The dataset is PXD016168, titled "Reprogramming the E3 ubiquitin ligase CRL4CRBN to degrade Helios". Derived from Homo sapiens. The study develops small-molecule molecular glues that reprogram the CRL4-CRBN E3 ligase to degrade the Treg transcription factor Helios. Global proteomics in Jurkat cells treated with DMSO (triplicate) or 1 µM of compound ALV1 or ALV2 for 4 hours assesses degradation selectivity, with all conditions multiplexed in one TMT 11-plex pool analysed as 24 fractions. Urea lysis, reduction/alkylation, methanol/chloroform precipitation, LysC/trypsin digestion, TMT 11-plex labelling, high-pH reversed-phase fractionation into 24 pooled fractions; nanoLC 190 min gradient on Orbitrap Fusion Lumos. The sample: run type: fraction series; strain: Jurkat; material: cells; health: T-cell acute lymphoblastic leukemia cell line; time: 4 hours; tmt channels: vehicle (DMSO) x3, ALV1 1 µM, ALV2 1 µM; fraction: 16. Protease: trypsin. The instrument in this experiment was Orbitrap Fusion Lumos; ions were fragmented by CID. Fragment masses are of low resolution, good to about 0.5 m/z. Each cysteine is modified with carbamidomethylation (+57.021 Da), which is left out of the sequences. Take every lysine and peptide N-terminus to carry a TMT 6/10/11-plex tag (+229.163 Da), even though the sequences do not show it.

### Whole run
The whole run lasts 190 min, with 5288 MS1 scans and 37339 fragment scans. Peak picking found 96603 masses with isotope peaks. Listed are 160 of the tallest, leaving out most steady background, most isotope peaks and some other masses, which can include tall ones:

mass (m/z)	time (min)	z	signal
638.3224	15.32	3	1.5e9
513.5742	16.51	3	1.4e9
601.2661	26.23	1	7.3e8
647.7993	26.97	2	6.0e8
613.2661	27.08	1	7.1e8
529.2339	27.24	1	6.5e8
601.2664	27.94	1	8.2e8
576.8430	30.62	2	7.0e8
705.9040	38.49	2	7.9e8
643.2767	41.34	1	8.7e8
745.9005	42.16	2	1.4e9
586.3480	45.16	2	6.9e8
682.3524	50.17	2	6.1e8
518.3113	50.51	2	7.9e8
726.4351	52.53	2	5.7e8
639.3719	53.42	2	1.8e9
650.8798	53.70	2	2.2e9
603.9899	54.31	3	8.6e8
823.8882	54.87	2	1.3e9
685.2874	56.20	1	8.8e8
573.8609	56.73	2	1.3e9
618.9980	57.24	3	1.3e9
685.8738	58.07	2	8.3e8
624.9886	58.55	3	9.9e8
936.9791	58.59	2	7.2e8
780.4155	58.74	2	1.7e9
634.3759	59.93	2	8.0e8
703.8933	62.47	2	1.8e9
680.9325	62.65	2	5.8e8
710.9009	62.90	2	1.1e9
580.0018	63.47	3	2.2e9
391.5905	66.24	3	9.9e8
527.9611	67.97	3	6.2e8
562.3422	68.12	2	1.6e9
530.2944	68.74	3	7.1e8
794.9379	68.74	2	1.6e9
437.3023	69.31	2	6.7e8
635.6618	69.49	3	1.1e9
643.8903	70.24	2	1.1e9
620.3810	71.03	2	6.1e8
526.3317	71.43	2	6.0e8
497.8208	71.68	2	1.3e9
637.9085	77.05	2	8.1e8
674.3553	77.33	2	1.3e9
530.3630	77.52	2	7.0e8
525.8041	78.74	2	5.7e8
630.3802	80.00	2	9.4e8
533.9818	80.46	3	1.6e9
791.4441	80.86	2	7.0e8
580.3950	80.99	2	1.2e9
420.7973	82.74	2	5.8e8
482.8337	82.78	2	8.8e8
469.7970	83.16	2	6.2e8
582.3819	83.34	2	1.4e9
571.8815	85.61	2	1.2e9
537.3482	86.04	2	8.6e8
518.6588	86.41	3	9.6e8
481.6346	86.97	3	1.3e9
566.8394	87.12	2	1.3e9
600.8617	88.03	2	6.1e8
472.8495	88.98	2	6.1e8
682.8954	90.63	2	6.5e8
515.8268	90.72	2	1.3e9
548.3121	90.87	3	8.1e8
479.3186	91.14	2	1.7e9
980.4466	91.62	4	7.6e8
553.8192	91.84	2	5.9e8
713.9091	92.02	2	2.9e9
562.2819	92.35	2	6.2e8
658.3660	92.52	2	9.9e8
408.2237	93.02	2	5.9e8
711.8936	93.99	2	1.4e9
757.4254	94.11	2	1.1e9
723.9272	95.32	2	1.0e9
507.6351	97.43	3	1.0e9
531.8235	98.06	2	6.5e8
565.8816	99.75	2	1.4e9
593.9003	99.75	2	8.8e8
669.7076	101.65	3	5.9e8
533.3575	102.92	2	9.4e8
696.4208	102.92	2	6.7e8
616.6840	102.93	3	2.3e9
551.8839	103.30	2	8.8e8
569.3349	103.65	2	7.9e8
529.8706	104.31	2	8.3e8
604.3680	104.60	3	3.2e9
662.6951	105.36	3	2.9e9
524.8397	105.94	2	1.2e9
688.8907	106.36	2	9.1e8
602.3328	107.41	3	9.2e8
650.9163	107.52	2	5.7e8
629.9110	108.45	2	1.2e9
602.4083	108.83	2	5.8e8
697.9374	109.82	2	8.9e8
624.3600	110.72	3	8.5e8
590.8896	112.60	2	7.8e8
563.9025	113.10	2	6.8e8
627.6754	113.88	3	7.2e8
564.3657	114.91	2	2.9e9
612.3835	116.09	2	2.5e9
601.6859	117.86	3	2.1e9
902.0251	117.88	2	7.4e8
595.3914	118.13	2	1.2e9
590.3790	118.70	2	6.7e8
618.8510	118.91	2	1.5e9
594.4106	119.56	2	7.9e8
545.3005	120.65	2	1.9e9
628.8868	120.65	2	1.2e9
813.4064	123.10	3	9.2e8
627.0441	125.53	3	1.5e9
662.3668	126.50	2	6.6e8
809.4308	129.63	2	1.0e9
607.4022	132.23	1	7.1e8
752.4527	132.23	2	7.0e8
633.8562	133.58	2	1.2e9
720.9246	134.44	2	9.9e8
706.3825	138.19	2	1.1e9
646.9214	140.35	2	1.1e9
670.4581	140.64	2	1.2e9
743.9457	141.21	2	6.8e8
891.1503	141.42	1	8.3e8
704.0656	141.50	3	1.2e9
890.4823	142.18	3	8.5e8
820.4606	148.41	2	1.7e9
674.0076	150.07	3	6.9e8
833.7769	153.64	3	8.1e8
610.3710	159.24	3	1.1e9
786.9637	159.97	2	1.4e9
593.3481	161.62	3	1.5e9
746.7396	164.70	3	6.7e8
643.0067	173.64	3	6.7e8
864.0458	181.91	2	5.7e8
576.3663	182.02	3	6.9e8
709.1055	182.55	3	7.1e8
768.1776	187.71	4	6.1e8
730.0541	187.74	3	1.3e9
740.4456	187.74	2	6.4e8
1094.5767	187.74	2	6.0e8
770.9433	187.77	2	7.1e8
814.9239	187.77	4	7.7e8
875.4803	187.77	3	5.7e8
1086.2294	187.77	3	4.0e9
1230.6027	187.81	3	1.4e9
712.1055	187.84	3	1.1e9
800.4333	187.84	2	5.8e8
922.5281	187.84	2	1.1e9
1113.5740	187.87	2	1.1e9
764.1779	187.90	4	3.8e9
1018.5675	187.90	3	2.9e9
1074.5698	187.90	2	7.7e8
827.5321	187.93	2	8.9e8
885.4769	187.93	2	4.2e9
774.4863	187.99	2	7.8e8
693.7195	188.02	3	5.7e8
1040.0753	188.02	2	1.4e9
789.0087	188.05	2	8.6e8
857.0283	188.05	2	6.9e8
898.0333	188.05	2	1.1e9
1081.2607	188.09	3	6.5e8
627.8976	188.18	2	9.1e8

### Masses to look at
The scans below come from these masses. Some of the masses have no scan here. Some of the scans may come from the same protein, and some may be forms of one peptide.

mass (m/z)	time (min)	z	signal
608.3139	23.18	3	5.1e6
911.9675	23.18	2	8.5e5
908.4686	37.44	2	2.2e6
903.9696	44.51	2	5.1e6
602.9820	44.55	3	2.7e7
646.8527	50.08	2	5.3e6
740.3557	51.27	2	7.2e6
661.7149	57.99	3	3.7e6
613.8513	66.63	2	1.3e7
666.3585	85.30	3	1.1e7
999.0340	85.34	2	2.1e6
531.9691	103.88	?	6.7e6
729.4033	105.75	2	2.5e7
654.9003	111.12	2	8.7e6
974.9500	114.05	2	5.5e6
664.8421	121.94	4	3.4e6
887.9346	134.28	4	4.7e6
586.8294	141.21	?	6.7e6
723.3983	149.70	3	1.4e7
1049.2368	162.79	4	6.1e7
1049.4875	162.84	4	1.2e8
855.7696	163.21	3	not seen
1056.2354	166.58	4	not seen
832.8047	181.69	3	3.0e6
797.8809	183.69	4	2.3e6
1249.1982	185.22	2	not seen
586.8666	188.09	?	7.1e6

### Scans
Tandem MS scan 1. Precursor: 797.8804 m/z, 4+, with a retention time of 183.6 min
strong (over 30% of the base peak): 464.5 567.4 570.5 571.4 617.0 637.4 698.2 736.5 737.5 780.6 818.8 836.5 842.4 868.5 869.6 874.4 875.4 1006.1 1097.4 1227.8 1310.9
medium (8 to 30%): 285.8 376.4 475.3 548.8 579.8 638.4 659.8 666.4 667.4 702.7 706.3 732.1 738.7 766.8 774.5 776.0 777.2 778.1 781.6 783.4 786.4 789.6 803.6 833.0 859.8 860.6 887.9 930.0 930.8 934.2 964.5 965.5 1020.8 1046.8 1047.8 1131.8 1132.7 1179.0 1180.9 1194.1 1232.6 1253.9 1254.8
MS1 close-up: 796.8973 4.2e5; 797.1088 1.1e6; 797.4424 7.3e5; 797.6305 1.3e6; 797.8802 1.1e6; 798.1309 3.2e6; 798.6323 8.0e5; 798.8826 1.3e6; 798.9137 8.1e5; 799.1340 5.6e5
Proposed sequence: LYMVPYVDLEHQGTYWCHVYNDR at M+1
Match confidence: 99%
Matched peaks: y4 = 567.4 | b3 = 637.4 | y5 = 666.4 | b4 = 736.5 | b4 isotope = 737.5 | y6-NH3 or b11-H2O 2+ = 786.4 | y6 = 803.6 | y13 2+ = 868.5 | b13 2+ = 887.9

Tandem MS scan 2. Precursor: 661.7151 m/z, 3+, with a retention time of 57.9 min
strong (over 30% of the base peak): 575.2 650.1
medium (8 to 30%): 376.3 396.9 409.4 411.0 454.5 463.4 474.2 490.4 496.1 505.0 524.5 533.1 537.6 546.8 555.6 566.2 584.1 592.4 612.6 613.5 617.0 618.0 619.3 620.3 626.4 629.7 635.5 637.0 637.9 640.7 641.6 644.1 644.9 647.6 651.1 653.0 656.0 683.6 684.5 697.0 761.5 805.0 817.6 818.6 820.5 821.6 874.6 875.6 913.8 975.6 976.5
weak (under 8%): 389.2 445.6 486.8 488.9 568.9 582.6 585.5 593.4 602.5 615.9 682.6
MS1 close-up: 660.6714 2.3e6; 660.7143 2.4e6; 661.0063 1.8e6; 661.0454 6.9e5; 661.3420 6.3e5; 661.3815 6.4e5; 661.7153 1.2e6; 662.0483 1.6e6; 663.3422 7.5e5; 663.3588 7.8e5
Proposed sequence: VLGLAHSTTGPQESK
Match confidence: 99%
Matched peaks: y1 = 376.3 | b6 2+ = 411.0 | b7 2+ = 454.5 | y2 = 463.4 | b8 2+ = 505.0 | b9 2+ = 555.6 | b10-H2O 2+ = 575.2 | y9 2+ = 582.6 | b10 2+ = 584.1 | y3 = 592.4 | b4 = 612.6 | prec-H2O 3+ = 656.0 | b5 = 683.6 | b5 isotope = 684.5 | y5 = 817.6 | b6 = 820.5 | y6 = 874.6 | y7 = 975.6

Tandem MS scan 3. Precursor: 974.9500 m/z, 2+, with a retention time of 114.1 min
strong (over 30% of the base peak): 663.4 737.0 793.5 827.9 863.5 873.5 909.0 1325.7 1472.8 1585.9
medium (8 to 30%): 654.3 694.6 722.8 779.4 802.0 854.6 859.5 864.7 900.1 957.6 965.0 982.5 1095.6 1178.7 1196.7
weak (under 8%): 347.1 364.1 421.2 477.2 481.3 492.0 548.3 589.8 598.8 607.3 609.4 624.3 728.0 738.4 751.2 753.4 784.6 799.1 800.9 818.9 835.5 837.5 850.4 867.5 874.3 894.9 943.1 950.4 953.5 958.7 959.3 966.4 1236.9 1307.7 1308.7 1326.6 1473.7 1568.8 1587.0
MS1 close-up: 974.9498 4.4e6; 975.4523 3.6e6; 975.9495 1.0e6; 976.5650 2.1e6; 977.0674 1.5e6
Proposed sequence: NHQEEDLTEFLCAN
Match confidence: 99%
Matched peaks: y3-NH3 = 347.1 | y3 = 364.1 | y4 = 477.2 | b2 = 481.3 | y5-NH3 = 607.3 | b3 = 609.4 | y5 = 624.3 | b9 2+ = 663.4 | b10 2+ = 737.0 | b4 = 738.4 | y6 = 753.4 | b11 2+ = 793.5 | y7-NH3 = 837.5 | b5-NH3 = 850.4 | y7 = 854.6 | b5 = 867.5 | b12 2+ = 873.5 | b13-H2O 2+ = 900.1 | b13 2+ = 909.0 | y8-NH3 = 950.4 | b6 = 982.5 | b7 = 1095.6 | b8-H2O = 1178.7 | b8 = 1196.7 | b9-H2O = 1307.7 | b9 = 1325.7 | b9 isotope = 1326.6 | b10 = 1472.8 | b10 isotope = 1473.7 | b11-NH3 = 1568.8 | b11 = 1585.9 | b11 isotope = 1587.0

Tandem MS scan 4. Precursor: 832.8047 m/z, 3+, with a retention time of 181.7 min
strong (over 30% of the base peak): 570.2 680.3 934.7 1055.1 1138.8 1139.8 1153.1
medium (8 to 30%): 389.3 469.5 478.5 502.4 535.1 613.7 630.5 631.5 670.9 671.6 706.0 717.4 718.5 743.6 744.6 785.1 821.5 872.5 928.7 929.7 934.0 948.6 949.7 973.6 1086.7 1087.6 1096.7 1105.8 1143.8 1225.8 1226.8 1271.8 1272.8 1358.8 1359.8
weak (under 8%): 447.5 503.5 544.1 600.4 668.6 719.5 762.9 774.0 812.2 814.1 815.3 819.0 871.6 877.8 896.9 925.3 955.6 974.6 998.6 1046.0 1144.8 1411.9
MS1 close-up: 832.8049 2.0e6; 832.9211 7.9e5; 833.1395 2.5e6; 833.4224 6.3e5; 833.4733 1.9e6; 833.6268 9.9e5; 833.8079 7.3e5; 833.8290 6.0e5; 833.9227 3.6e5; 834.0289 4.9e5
Proposed sequence: QLENGTTLGQSPLGQIQLTIR
Match confidence: 99%
Matched peaks: y3 = 389.3 | y4 = 502.4 | y4 isotope = 503.5 | y10 2+ = 570.2 | b3 = 600.4 | y11 2+ = 613.7 | y5 = 630.5 | y5 isotope = 631.5 | y12-H2O 2+ = 668.6 | b11-H2O 2+ = 670.9 | b11 2+ = 680.3 | y13 2+ = 706.0 | y6 = 743.6 | b13 2+ = 785.1 | y7 = 871.6 | b6 = 872.5 | b15 2+ = 877.8 | b16-H2O 2+ = 925.3 | y8 = 928.7 | y8 isotope = 929.7 | b16 2+ = 934.0 | b7-H2O = 955.6 | b7 = 973.6 | b7 isotope = 974.6 | b8 = 1086.7 | y10 = 1138.8 | b9 = 1143.8 | b9 isotope = 1144.8 | b20-H2O 2+ = 1153.1 | y11 = 1225.8 | b10 = 1271.8 | b10 isotope = 1272.8 | b11 = 1358.8 | b11 isotope = 1359.8

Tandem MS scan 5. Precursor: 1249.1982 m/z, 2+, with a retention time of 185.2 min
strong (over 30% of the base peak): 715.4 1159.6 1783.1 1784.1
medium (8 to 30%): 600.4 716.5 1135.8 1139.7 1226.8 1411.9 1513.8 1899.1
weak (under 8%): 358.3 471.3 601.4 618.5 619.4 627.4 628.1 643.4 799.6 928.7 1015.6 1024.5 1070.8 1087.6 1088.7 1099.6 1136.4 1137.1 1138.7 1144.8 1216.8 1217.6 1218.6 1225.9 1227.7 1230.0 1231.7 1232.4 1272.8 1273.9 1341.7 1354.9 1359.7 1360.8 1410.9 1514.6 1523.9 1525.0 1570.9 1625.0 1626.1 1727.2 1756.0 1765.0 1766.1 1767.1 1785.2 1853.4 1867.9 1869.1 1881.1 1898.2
Against scan 4, the neutral mass is about 0.99 Da heavier. The peaks in common include that scan's b3, y8, y10 and y11.
Proposed sequence: QLEN[+0.9840]GTTLGQSPLGQIQLTIR
Match confidence: 99%
Matched peaks: b1 = 358.3 | b2 = 471.3 | b3 = 600.4 | b3 isotope = 601.4 | b4 = 715.4 | b4 isotope = 716.5 | y8 = 928.7 | b8 = 1087.6 | y10 = 1138.7 | y11 = 1225.9 | b10 = 1272.8 | b11-H2O = 1341.7 | b11 = 1359.7 | y13 = 1410.9 | y14 = 1523.9 | y15 = 1625.0 | y17-H2O = 1765.0 | y17-NH3 = 1766.1 | y17-NH3 isotope = 1767.1 | y17 = 1783.1 | b16 = 1867.9 | y18-NH3 = 1881.1 | y18 = 1898.2

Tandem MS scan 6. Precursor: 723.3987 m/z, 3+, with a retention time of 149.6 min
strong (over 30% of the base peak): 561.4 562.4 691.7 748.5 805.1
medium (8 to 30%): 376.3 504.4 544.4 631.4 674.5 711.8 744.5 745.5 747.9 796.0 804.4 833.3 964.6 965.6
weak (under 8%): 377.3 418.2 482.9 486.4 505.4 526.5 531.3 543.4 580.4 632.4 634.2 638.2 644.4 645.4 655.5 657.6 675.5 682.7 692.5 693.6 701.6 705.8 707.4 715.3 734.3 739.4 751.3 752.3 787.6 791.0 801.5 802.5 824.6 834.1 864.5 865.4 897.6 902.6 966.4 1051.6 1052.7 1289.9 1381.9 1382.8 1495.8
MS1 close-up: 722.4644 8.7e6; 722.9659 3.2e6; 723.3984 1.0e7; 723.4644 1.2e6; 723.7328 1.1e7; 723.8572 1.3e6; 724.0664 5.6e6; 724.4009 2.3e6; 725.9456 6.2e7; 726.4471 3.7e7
Proposed sequence: ACGLLGYSSQDLIGQK
Match confidence: 99%
Matched peaks: y1 = 376.3 | y1 isotope = 377.3 | y2-H2O = 486.4 | y2 = 504.4 | y2 isotope = 505.4 | b8 2+ = 526.5 | y3-H2O = 543.4 | y3-NH3 = 544.4 | y3 = 561.4 | y3 isotope = 562.4 | b4 = 631.4 | b4 isotope = 632.4 | y4-NH3 = 657.6 | y4 = 674.5 | b11 2+ = 691.7 | b5 = 744.5 | b5 isotope = 745.5 | b12 2+ = 747.9 | y5 = 787.6 | b6 = 801.5 | b13 2+ = 804.4 | b14 2+ = 833.3 | y6 = 902.6 | b7 = 964.6 | b8 = 1051.6

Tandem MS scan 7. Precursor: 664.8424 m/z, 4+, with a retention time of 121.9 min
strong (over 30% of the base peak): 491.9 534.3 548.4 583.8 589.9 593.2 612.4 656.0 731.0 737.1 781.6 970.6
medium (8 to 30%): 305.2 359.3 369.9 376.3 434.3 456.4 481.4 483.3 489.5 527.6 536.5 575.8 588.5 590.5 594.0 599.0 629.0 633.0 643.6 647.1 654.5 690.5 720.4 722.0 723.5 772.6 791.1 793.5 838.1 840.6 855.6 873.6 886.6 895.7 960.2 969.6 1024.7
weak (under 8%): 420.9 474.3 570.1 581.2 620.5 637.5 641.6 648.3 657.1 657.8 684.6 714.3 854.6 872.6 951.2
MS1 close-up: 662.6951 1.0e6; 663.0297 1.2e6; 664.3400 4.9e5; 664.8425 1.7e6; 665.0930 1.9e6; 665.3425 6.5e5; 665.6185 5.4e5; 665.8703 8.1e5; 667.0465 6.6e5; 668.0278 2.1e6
Compared with scan 3, this peptide measures about 707.46 Da heavier. Recurring here: that scan's b2, b10 2+, b11 2+ and b12 2+.
Proposed sequence: NHQEEDLTEFLCAN[+0.9840]HVLK
Match confidence: 95%
Matched peaks: b3 2+ = 305.2 | y1-NH3 = 359.3 | b4 2+ = 369.9 | y1 = 376.3 | y5 2+ = 420.9 | b5 2+ = 434.3 | y6 2+ = 456.4 | b2 = 481.4 | y2 = 489.5 | b6 2+ = 491.9 | y7 2+ = 536.5 | b7 2+ = 548.4 | y3 = 588.5 | y8 2+ = 593.2 | b8 2+ = 599.0 | b9-H2O 2+ = 654.5 | b4-H2O or y16-H2O 3+ = 720.4 | y10 2+ = 731.0 | b10 2+ = 737.1 | y11 2+ = 781.6 | b11 2+ = 793.5 | y12 2+ = 838.1 | y5 = 840.6 | b12 2+ = 873.6 | y13 2+ = 895.7 | y14-H2O 2+ = 951.2 | y14 2+ = 960.2 | y15 2+ = 1024.7

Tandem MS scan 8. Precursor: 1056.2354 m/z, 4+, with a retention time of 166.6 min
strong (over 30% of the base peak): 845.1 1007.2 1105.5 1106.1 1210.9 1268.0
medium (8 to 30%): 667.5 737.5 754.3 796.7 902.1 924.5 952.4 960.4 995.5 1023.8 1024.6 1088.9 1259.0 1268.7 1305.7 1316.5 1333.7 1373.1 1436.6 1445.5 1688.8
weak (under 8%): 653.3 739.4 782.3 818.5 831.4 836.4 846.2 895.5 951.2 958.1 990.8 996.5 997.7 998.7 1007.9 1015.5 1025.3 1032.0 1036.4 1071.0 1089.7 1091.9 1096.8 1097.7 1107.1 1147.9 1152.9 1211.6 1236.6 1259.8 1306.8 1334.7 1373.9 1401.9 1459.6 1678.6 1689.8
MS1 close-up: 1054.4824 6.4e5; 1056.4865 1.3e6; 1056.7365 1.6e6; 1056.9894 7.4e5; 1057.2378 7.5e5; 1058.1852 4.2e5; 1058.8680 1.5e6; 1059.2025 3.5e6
Proposed sequence: not identified

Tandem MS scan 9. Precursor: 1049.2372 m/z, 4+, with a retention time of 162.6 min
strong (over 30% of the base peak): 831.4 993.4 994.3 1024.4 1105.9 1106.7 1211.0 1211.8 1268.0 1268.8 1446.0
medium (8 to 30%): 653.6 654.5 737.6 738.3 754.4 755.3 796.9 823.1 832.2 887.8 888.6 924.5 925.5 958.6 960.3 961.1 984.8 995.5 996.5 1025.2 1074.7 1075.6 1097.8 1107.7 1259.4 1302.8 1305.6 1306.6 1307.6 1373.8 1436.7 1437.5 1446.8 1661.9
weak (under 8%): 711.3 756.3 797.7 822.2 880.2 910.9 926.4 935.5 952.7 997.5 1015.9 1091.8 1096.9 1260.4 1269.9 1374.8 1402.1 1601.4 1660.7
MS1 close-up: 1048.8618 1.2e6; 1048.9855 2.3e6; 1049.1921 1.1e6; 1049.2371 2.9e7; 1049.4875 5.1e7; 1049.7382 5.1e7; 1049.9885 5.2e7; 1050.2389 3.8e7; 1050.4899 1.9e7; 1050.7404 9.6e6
Proposed sequence: GLAPLHWADDDGNPTEQYPLNPNGSPGGVAGICSCDGR
Match confidence: 90%
Matched peaks: y6 = 754.4 | y6 isotope = 755.3 | y8 = 924.5 | y8 isotope = 925.5 | y19-H2O 2+ = 935.5 | b16 2+ = 960.3 | y20 2+ = 993.4 | y9 = 995.5 | y9 isotope = 996.5 | b17 2+ = 1024.4 | y21 2+ = 1074.7 | b18 2+ = 1105.9 | b20 2+ = 1211.0 | b21 2+ = 1268.0 | y13 = 1305.6 | b24 2+ = 1402.1 | y17 = 1660.7

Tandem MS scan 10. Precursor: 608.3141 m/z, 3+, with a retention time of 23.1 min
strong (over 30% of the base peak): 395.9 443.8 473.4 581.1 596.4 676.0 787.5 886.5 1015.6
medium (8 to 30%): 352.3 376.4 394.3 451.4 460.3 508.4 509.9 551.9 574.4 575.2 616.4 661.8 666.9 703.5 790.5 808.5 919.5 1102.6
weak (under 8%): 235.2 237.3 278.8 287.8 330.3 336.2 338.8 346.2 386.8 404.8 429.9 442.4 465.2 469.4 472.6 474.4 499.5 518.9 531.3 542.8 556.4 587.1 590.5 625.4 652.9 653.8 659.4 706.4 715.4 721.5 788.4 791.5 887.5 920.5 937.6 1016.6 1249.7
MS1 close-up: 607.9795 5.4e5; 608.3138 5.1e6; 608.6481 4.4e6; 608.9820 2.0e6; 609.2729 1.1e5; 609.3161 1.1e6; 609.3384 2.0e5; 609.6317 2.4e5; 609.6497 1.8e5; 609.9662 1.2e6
Proposed sequence: GDEQQVESM[+15.9949]TPK
Match confidence: 99%
Matched peaks: y2 2+ = 237.3 | y3 2+ = 287.8 | y1 = 376.4 | b5 2+ = 394.3 | y5 2+ = 404.8 | b6 2+ = 443.8 | y6-H2O 2+ = 460.3 | y6 2+ = 469.4 | y2 = 473.4 | y2 isotope = 474.4 | b7 2+ = 508.4 | y7-H2O 2+ = 509.9 | y7 2+ = 518.9 | b3 = 531.3 | b8-H2O 2+ = 542.8 | b8 2+ = 551.9 | y3-H2O = 556.4 | y3 = 574.4 | y3 isotope = 575.2 | b9-H2O 2+ = 616.4 | b9 2+ = 625.4 | b4 = 659.4 | b10-H2O 2+ = 666.9 | b10 2+ = 676.0 | y4-H2O = 703.5 | b11-H2O 2+ = 715.4 | y4 = 721.5 | b5 = 787.5 | b5 isotope = 788.4 | y5-H2O = 790.5 | y5 = 808.5 | b6 = 886.5 | b6 isotope = 887.5 | y6-H2O = 919.5 | y6 = 937.6 | b7 = 1015.6 | b7 isotope = 1016.6 | b8 = 1102.6 | b9 = 1249.7

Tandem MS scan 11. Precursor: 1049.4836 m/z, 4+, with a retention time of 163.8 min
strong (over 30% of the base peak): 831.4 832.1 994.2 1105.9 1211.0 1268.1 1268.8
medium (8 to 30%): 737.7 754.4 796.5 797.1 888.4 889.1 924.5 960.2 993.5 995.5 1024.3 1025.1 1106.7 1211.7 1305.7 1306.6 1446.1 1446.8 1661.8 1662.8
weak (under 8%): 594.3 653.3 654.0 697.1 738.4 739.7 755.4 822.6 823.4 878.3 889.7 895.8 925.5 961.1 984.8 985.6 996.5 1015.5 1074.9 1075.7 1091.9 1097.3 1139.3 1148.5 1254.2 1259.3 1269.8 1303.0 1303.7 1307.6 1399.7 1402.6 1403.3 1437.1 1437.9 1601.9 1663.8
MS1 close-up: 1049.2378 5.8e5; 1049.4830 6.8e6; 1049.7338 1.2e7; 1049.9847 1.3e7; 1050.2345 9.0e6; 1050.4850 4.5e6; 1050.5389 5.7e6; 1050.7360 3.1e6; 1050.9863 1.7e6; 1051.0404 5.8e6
Proposed sequence: GLAPLHWADDDGNPTEQYPLNPN[+0.9840]GSPGGVAGICSCDGR
Match confidence: 50%
Next best: other (50%)
Matched peaks: y5 = 594.3 | y14 2+ = 697.1 | y6 = 754.4 | y6 isotope = 755.4 | b13 2+ = 796.5 | y17 2+ = 831.4 | y18 2+ = 888.4 | y8 = 924.5 | y8 isotope = 925.5 | b16 2+ = 960.2 | y20 2+ = 993.5 | y9 = 995.5 | y9 isotope = 996.5 | b17 2+ = 1024.3 | b8 = 1075.7 | b18 2+ = 1105.9 | y22 2+ = 1139.3 | b20 2+ = 1211.0 | y24 2+ = 1254.2 | b21 2+ = 1268.1 | y13 = 1305.7 | y13 isotope = 1306.6 | b25 2+ or y28 2+ = 1446.1 | y17 = 1661.8 | y17 isotope = 1662.8

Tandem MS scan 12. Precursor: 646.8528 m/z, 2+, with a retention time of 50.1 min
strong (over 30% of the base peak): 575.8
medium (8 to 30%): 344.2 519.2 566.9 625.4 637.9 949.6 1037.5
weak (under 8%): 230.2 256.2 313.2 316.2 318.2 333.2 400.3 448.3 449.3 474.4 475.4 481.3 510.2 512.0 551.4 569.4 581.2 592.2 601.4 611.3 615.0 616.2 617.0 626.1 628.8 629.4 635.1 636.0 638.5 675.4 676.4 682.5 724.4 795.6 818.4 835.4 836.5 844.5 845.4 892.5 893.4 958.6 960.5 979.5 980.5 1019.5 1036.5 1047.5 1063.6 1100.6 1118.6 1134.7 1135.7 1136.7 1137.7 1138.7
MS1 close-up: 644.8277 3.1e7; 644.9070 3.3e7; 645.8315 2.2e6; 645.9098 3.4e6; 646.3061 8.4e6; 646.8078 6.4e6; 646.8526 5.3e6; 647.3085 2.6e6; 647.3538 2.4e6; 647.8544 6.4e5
Proposed sequence: NPQILYCR
Match confidence: 99%
Matched peaks: a1 = 316.2 | b1 = 344.2 | y3-NH3 = 481.3 | b3-H2O = 551.4 | b3 = 569.4 | y4 = 611.3 | prec-H2O 2+ = 637.9 | b4 = 682.5 | b5 = 795.6 | y7 = 949.6 | b6 = 958.6 | b7-H2O = 1100.6 | b7 = 1118.6

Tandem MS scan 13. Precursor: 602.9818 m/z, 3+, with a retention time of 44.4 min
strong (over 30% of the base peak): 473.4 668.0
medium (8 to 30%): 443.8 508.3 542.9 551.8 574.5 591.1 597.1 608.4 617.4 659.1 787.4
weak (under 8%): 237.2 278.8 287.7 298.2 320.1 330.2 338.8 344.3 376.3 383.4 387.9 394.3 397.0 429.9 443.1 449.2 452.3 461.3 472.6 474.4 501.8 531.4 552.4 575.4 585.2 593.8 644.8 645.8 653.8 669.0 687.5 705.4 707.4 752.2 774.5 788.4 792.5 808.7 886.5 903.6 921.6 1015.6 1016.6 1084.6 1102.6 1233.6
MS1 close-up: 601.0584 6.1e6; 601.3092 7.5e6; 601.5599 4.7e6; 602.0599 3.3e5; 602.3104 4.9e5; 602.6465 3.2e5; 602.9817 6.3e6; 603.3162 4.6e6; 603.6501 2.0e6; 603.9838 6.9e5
Against scan 10, this peptide measures about 16.00 Da lighter. The peaks in common include that scan's b7, b7 2+, b8, b8 2+, y1, y2, y2 2+ and y3. Shifted by that mass, divided by the ion's charge: scan 10's b9 to 1233.6, b9 2+ to 617.4, b10 2+ to 668.0, y4 to 705.4, y5 to 792.5.
Proposed sequence: GDEQQVESMTPK
Match confidence: 99%
Matched peaks: y2 2+ = 237.2 | b4 2+ = 330.2 | y1 = 376.3 | b5 2+ = 394.3 | b6 2+ = 443.8 | y6-H2O 2+ = 452.3 | y2 = 473.4 | y2 isotope = 474.4 | b7 2+ = 508.3 | b8-H2O 2+ = 542.9 | b8 2+ = 551.8 | y3 = 574.5 | y3 isotope = 575.4 | prec-H2O 3+ = 597.1 | b9-H2O 2+ = 608.4 | b9 2+ = 617.4 | b10-H2O 2+ = 659.1 | b10 2+ = 668.0 | y4-H2O = 687.5 | y4 = 705.4 | y5-H2O = 774.5 | b5 = 787.4 | b5 isotope = 788.4 | y5 = 792.5 | b6 = 886.5 | y6-H2O = 903.6 | y6 = 921.6 | b7 = 1015.6 | b7 isotope = 1016.6 | b8-H2O = 1084.6 | b8 = 1102.6 | b9 = 1233.6

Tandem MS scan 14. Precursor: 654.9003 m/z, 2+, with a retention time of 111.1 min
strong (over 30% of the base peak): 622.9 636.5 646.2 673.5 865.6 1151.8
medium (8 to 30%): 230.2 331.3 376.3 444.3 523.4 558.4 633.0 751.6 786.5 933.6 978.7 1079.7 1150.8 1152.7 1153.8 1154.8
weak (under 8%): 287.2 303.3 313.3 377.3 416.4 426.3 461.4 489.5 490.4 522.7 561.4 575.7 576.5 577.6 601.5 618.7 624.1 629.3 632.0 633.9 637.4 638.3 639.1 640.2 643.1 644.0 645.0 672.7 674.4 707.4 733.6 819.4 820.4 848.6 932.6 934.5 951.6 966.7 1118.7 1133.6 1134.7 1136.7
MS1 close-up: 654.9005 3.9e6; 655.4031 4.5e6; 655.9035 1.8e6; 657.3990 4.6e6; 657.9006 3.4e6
Proposed sequence: TINDIFK
Match confidence: 99%
Matched peaks: a1 = 303.3 | b1 = 331.3 | y1 or y4 2+ = 376.3 | a2 = 416.4 | b2-H2O = 426.3 | b2 = 444.3 | y2 = 523.4 | b3 = 558.4 | y3 = 636.5 | y3 isotope = 637.4 | prec-H2O 2+ = 646.2 | b4 = 673.5 | b4 isotope = 674.4 | y4-H2O = 733.6 | y4 = 751.6 | b5 = 786.5 | y5-NH3 = 848.6 | y5 = 865.6 | b6 = 933.6 | b6 isotope = 934.5 | y6 = 978.7

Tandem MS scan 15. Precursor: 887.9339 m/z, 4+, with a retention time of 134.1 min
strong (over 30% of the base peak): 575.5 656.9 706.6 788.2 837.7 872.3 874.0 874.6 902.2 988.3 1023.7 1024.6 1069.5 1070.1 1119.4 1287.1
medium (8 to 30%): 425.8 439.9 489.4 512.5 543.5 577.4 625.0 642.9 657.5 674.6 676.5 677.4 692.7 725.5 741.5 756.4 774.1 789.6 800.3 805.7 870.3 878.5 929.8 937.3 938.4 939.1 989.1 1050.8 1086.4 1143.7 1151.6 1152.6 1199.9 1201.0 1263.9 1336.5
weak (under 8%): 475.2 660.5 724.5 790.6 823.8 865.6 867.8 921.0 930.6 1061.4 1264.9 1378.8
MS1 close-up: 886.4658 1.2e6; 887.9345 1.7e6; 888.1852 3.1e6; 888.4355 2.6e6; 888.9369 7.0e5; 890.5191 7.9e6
Proposed sequence: NSM[+15.9949]YHVGDYVYVEPAEANLQPHIVCIER
Match confidence: 99%
Matched peaks: b5 2+ = 439.9 | b6 2+ = 489.4 | y8 2+ = 512.5 | b8 2+ = 575.5 | y4 = 577.4 | b9 2+ = 656.9 | y5 = 676.5 | b10 2+ = 706.6 | b4-NH3 = 724.5 | y12 2+ = 725.5 | b4 = 741.5 | b11 2+ = 788.2 | y6 = 789.6 | y6 isotope = 790.6 | b12 2+ = 837.7 | y15 2+ = 874.0 | b5 = 878.5 | b13 2+ = 902.2 | b22 3+ = 921.0 | y16 2+ = 938.4 | y17 2+ = 988.3 | y8 = 1023.7 | y8 isotope = 1024.6 | b16 2+ = 1050.8 | y18 2+ or y27 3+ = 1069.5 | b17 2+ = 1086.4 | y19 2+ = 1119.4 | y9 = 1151.6 | y9 isotope = 1152.6 | b19 2+ = 1199.9 | y20 2+ = 1201.0 | b20 2+ = 1263.9 | y22 2+ = 1287.1 | y23 2+ = 1336.5 | y11 = 1378.8

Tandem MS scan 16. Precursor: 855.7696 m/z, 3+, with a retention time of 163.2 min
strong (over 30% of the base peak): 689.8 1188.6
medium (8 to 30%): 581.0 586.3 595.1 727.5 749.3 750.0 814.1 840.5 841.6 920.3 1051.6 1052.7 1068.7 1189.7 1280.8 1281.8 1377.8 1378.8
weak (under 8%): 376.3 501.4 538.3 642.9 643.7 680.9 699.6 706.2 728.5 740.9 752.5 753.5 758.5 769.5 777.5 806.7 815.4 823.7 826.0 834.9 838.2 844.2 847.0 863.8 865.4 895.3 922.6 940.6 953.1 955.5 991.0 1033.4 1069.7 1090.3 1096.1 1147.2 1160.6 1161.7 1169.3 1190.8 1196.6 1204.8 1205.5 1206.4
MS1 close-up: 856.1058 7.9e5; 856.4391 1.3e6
Proposed sequence: CFSQLGEHPPDLDLPENLVR
Match confidence: 99%
Matched peaks: y4 = 501.4 | b8 2+ = 595.1 | y12 2+ = 689.8 | y6 = 727.5 | y6 isotope = 728.5 | b4 = 752.5 | b4 isotope = 753.5 | y7 = 840.5 | y7 isotope = 841.6 | b5 = 865.4 | b14 2+ = 920.3 | b6 = 922.6 | y8 = 955.5 | b7 = 1051.6 | b7 isotope = 1052.7 | y9 = 1068.7 | y9 isotope = 1069.7 | a8 = 1160.6 | b8 = 1188.6 | b8 isotope = 1189.7 | y11 = 1280.8 | y12 = 1377.8

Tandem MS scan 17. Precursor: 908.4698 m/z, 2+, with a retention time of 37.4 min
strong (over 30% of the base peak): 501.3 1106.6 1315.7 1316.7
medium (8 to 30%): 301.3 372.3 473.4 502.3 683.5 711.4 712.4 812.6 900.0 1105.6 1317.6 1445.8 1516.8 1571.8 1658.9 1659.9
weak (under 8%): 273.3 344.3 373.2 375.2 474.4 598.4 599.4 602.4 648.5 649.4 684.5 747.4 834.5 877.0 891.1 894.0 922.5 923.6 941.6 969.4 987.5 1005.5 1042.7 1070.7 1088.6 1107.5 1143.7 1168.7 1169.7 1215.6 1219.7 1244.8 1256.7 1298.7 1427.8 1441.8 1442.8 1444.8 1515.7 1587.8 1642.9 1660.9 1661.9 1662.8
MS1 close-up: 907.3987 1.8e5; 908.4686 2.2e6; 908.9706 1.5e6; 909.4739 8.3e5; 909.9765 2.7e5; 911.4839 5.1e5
Proposed sequence: AAEPLPSSSVSGEEAR
Match confidence: 99%
Matched peaks: a1 = 273.3 | b1 = 301.3 | a2 = 344.3 | b2 = 372.3 | b2 isotope = 373.2 | y3 = 375.2 | a3 = 473.4 | b3 = 501.3 | b3 isotope = 502.3 | b4 = 598.4 | b4 isotope = 599.4 | y6 = 648.5 | a5 = 683.5 | b5 = 711.4 | y7 = 747.4 | y8 = 834.5 | y11-NH3 = 1088.6 | y11 = 1105.6 | b10 = 1168.7 | y13-NH3 = 1298.7 | y13 = 1315.7 | y14-NH3 = 1427.8 | b13 = 1441.8 | y14 = 1444.8 | y15 = 1515.7

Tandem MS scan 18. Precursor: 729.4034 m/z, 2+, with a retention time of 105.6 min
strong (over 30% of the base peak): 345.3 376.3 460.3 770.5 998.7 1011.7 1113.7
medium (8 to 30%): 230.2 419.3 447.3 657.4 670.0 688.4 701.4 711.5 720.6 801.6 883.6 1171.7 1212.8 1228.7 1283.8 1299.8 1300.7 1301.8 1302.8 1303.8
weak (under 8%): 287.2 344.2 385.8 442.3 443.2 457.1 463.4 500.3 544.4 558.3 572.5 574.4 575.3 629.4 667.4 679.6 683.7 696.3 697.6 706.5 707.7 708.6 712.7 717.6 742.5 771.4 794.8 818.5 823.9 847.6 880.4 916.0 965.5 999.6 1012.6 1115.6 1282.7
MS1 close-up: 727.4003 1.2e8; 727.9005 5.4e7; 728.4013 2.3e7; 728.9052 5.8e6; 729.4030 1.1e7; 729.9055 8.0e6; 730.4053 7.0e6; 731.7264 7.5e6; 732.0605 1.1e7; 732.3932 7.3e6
Proposed sequence: GCPLLLDDVAR
Match confidence: 99%
Matched peaks: b1 = 287.2 | y3 = 345.3 | a2 = 419.3 | y4-H2O = 442.3 | b2 = 447.3 | y4 = 460.3 | b3 = 544.4 | y5-NH3 = 558.3 | y5 = 575.3 | a4 = 629.4 | b4 = 657.4 | y6 = 688.4 | prec-H2O 2+ = 720.6 | b5 = 770.5 | b5 isotope = 771.4 | y7 = 801.6 | b6 = 883.6 | b7 = 998.7 | b7 isotope = 999.6 | y9 = 1011.7 | y9 isotope = 1012.6 | b8 = 1113.7 | y10 = 1171.7 | b9 = 1212.8 | b10 = 1283.8

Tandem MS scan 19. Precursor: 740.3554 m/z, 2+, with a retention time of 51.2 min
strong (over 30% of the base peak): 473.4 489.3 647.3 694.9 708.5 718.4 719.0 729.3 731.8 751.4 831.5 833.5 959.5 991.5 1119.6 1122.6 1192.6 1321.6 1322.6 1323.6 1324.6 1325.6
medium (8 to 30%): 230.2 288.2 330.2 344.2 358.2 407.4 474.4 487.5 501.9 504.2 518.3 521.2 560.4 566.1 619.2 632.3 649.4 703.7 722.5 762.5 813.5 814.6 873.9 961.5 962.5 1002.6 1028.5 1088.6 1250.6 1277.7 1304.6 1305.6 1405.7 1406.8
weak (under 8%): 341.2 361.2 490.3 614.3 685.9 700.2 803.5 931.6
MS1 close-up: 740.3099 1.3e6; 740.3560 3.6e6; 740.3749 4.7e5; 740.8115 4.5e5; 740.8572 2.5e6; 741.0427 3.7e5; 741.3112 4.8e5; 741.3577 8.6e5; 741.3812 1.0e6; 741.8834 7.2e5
Proposed sequence: QCEALQCWR
Match confidence: 99%
Matched peaks: a1 = 330.2 | y2-NH3 = 344.2 | b1 = 358.2 | y2 = 361.2 | y3-NH3 = 504.2 | b2 = 518.3 | y3 = 521.2 | y4-NH3 = 632.3 | b3 = 647.3 | y4 = 649.4 | b4 = 718.4 | prec-H2O 2+ = 731.8 | y5 = 762.5 | a5 = 803.5 | b5-H2O = 813.5 | b5-H2O isotope = 814.6 | b5 = 831.5 | y6 = 833.5 | a6 = 931.6 | b6 = 959.5 | y7 = 962.5 | b7 = 1119.6 | y8 = 1122.6 | a8 = 1277.7 | b8 = 1305.6

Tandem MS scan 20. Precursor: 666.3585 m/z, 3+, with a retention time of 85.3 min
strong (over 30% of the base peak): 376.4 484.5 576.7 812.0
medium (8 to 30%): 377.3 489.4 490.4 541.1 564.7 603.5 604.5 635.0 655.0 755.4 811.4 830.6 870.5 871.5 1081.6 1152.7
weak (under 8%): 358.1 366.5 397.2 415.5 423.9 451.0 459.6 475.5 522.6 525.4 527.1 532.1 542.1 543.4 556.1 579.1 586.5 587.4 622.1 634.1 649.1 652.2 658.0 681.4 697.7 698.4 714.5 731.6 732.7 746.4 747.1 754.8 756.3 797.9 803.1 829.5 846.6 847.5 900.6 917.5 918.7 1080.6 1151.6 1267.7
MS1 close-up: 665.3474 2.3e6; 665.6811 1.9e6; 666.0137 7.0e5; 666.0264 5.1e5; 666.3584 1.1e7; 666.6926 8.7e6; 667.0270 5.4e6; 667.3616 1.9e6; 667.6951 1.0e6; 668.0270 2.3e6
Proposed sequence: PTDPDDPLADQNIK
Match confidence: 99%
Matched peaks: y1 = 376.4 | y1 isotope = 377.3 | b7 2+ = 484.5 | y2 = 489.4 | y2 isotope = 490.4 | b3-H2O = 525.4 | b8 2+ = 541.1 | b3 = 543.4 | y8 2+ = 564.7 | b9 2+ = 576.7 | y3-NH3 = 586.5 | y3 = 603.5 | y3 isotope = 604.5 | y9 2+ = 622.1 | y4-NH3 = 714.5 | y4 = 731.6 | b5 = 755.4 | b5 isotope = 756.3 | b13 2+ = 811.4 | y5-NH3 = 829.5 | y5 = 846.6 | y5 isotope = 847.5 | b6 = 870.5 | b6 isotope = 871.5 | y6-NH3 = 900.6 | y6 = 917.5 | b8 = 1080.6 | b9 = 1151.6

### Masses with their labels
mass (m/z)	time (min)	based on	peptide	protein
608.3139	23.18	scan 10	GDEQQVESM[+15.9949]TPK	EFL1
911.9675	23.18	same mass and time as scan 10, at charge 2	GDEQQVESM[+15.9949]TPK	EFL1
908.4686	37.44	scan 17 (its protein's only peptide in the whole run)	AAEPLPSSSVSGEEAR	SETD1A (rests on one peptide)
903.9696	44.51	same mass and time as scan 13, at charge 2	GDEQQVESMTPK	EFL1
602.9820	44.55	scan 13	GDEQQVESMTPK	EFL1
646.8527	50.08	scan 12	NPQILYCR	ARID5B
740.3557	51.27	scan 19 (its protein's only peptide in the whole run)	QCEALQCWR	NOTCH3 (rests on one peptide)
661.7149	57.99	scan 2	VLGLAHSTTGPQESK	ARID5B
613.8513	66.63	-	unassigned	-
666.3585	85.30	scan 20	PTDPDDPLADQNIK	RBM22
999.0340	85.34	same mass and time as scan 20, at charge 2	PTDPDDPLADQNIK	RBM22
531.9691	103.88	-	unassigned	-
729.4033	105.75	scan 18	GCPLLLDDVAR	PFAS
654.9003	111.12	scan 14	TINDIFK	ARID5B
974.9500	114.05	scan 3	NHQEEDLTEFLCAN	CNPY3
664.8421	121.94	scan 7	NHQEEDLTEFLCAN[+0.9840]HVLK	CNPY3
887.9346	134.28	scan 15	NSM[+15.9949]YHVGDYVYVEPAEANLQPHIVCIER	PBRM1
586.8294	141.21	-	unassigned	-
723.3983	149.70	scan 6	ACGLLGYSSQDLIGQK	PASK
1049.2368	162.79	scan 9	GLAPLHWADDDGNPTEQYPLNPNGSPGGVAGICSCDGR	PFAS
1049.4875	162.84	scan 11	GLAPLHWADDDGNPTEQYPLNPN[+0.9840]GSPGGVAGICSCDGR (only a guess)	PFAS, if the peptide is right
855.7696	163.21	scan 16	CFSQLGEHPPDLDLPENLVR	PFAS
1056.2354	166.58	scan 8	unassigned	-
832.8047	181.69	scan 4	QLENGTTLGQSPLGQIQLTIR	ESYT2
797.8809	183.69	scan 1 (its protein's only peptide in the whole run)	LYMVPYVDLEHQGTYWCHVYNDR at M+1	MALT1 (rests on one peptide)
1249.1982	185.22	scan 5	QLEN[+0.9840]GTTLGQSPLGQIQLTIR	ESYT2
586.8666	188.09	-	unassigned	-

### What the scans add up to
- Scans 2, 12 and 14: 3 peptides of AT-rich interactive domain-containing protein 5B (ARID5B, Q14865). These scans cover residues 219-226, 768-774 and 921-935 of its 1188 residues.
- Scans 3 and 7: 2 peptides of Protein canopy homolog 3 (CNPY3, Q9BT09). These scans cover residues 183-200 of its 278 residues.
- Scans 9, 16 and 18: 3 peptides of Phosphoribosylformylglycinamidine synthase (PFAS, O15067). These scans cover residues 65-75, 871-890 and 1253-1290 of its 1338 residues. Scan 11 may belong here too.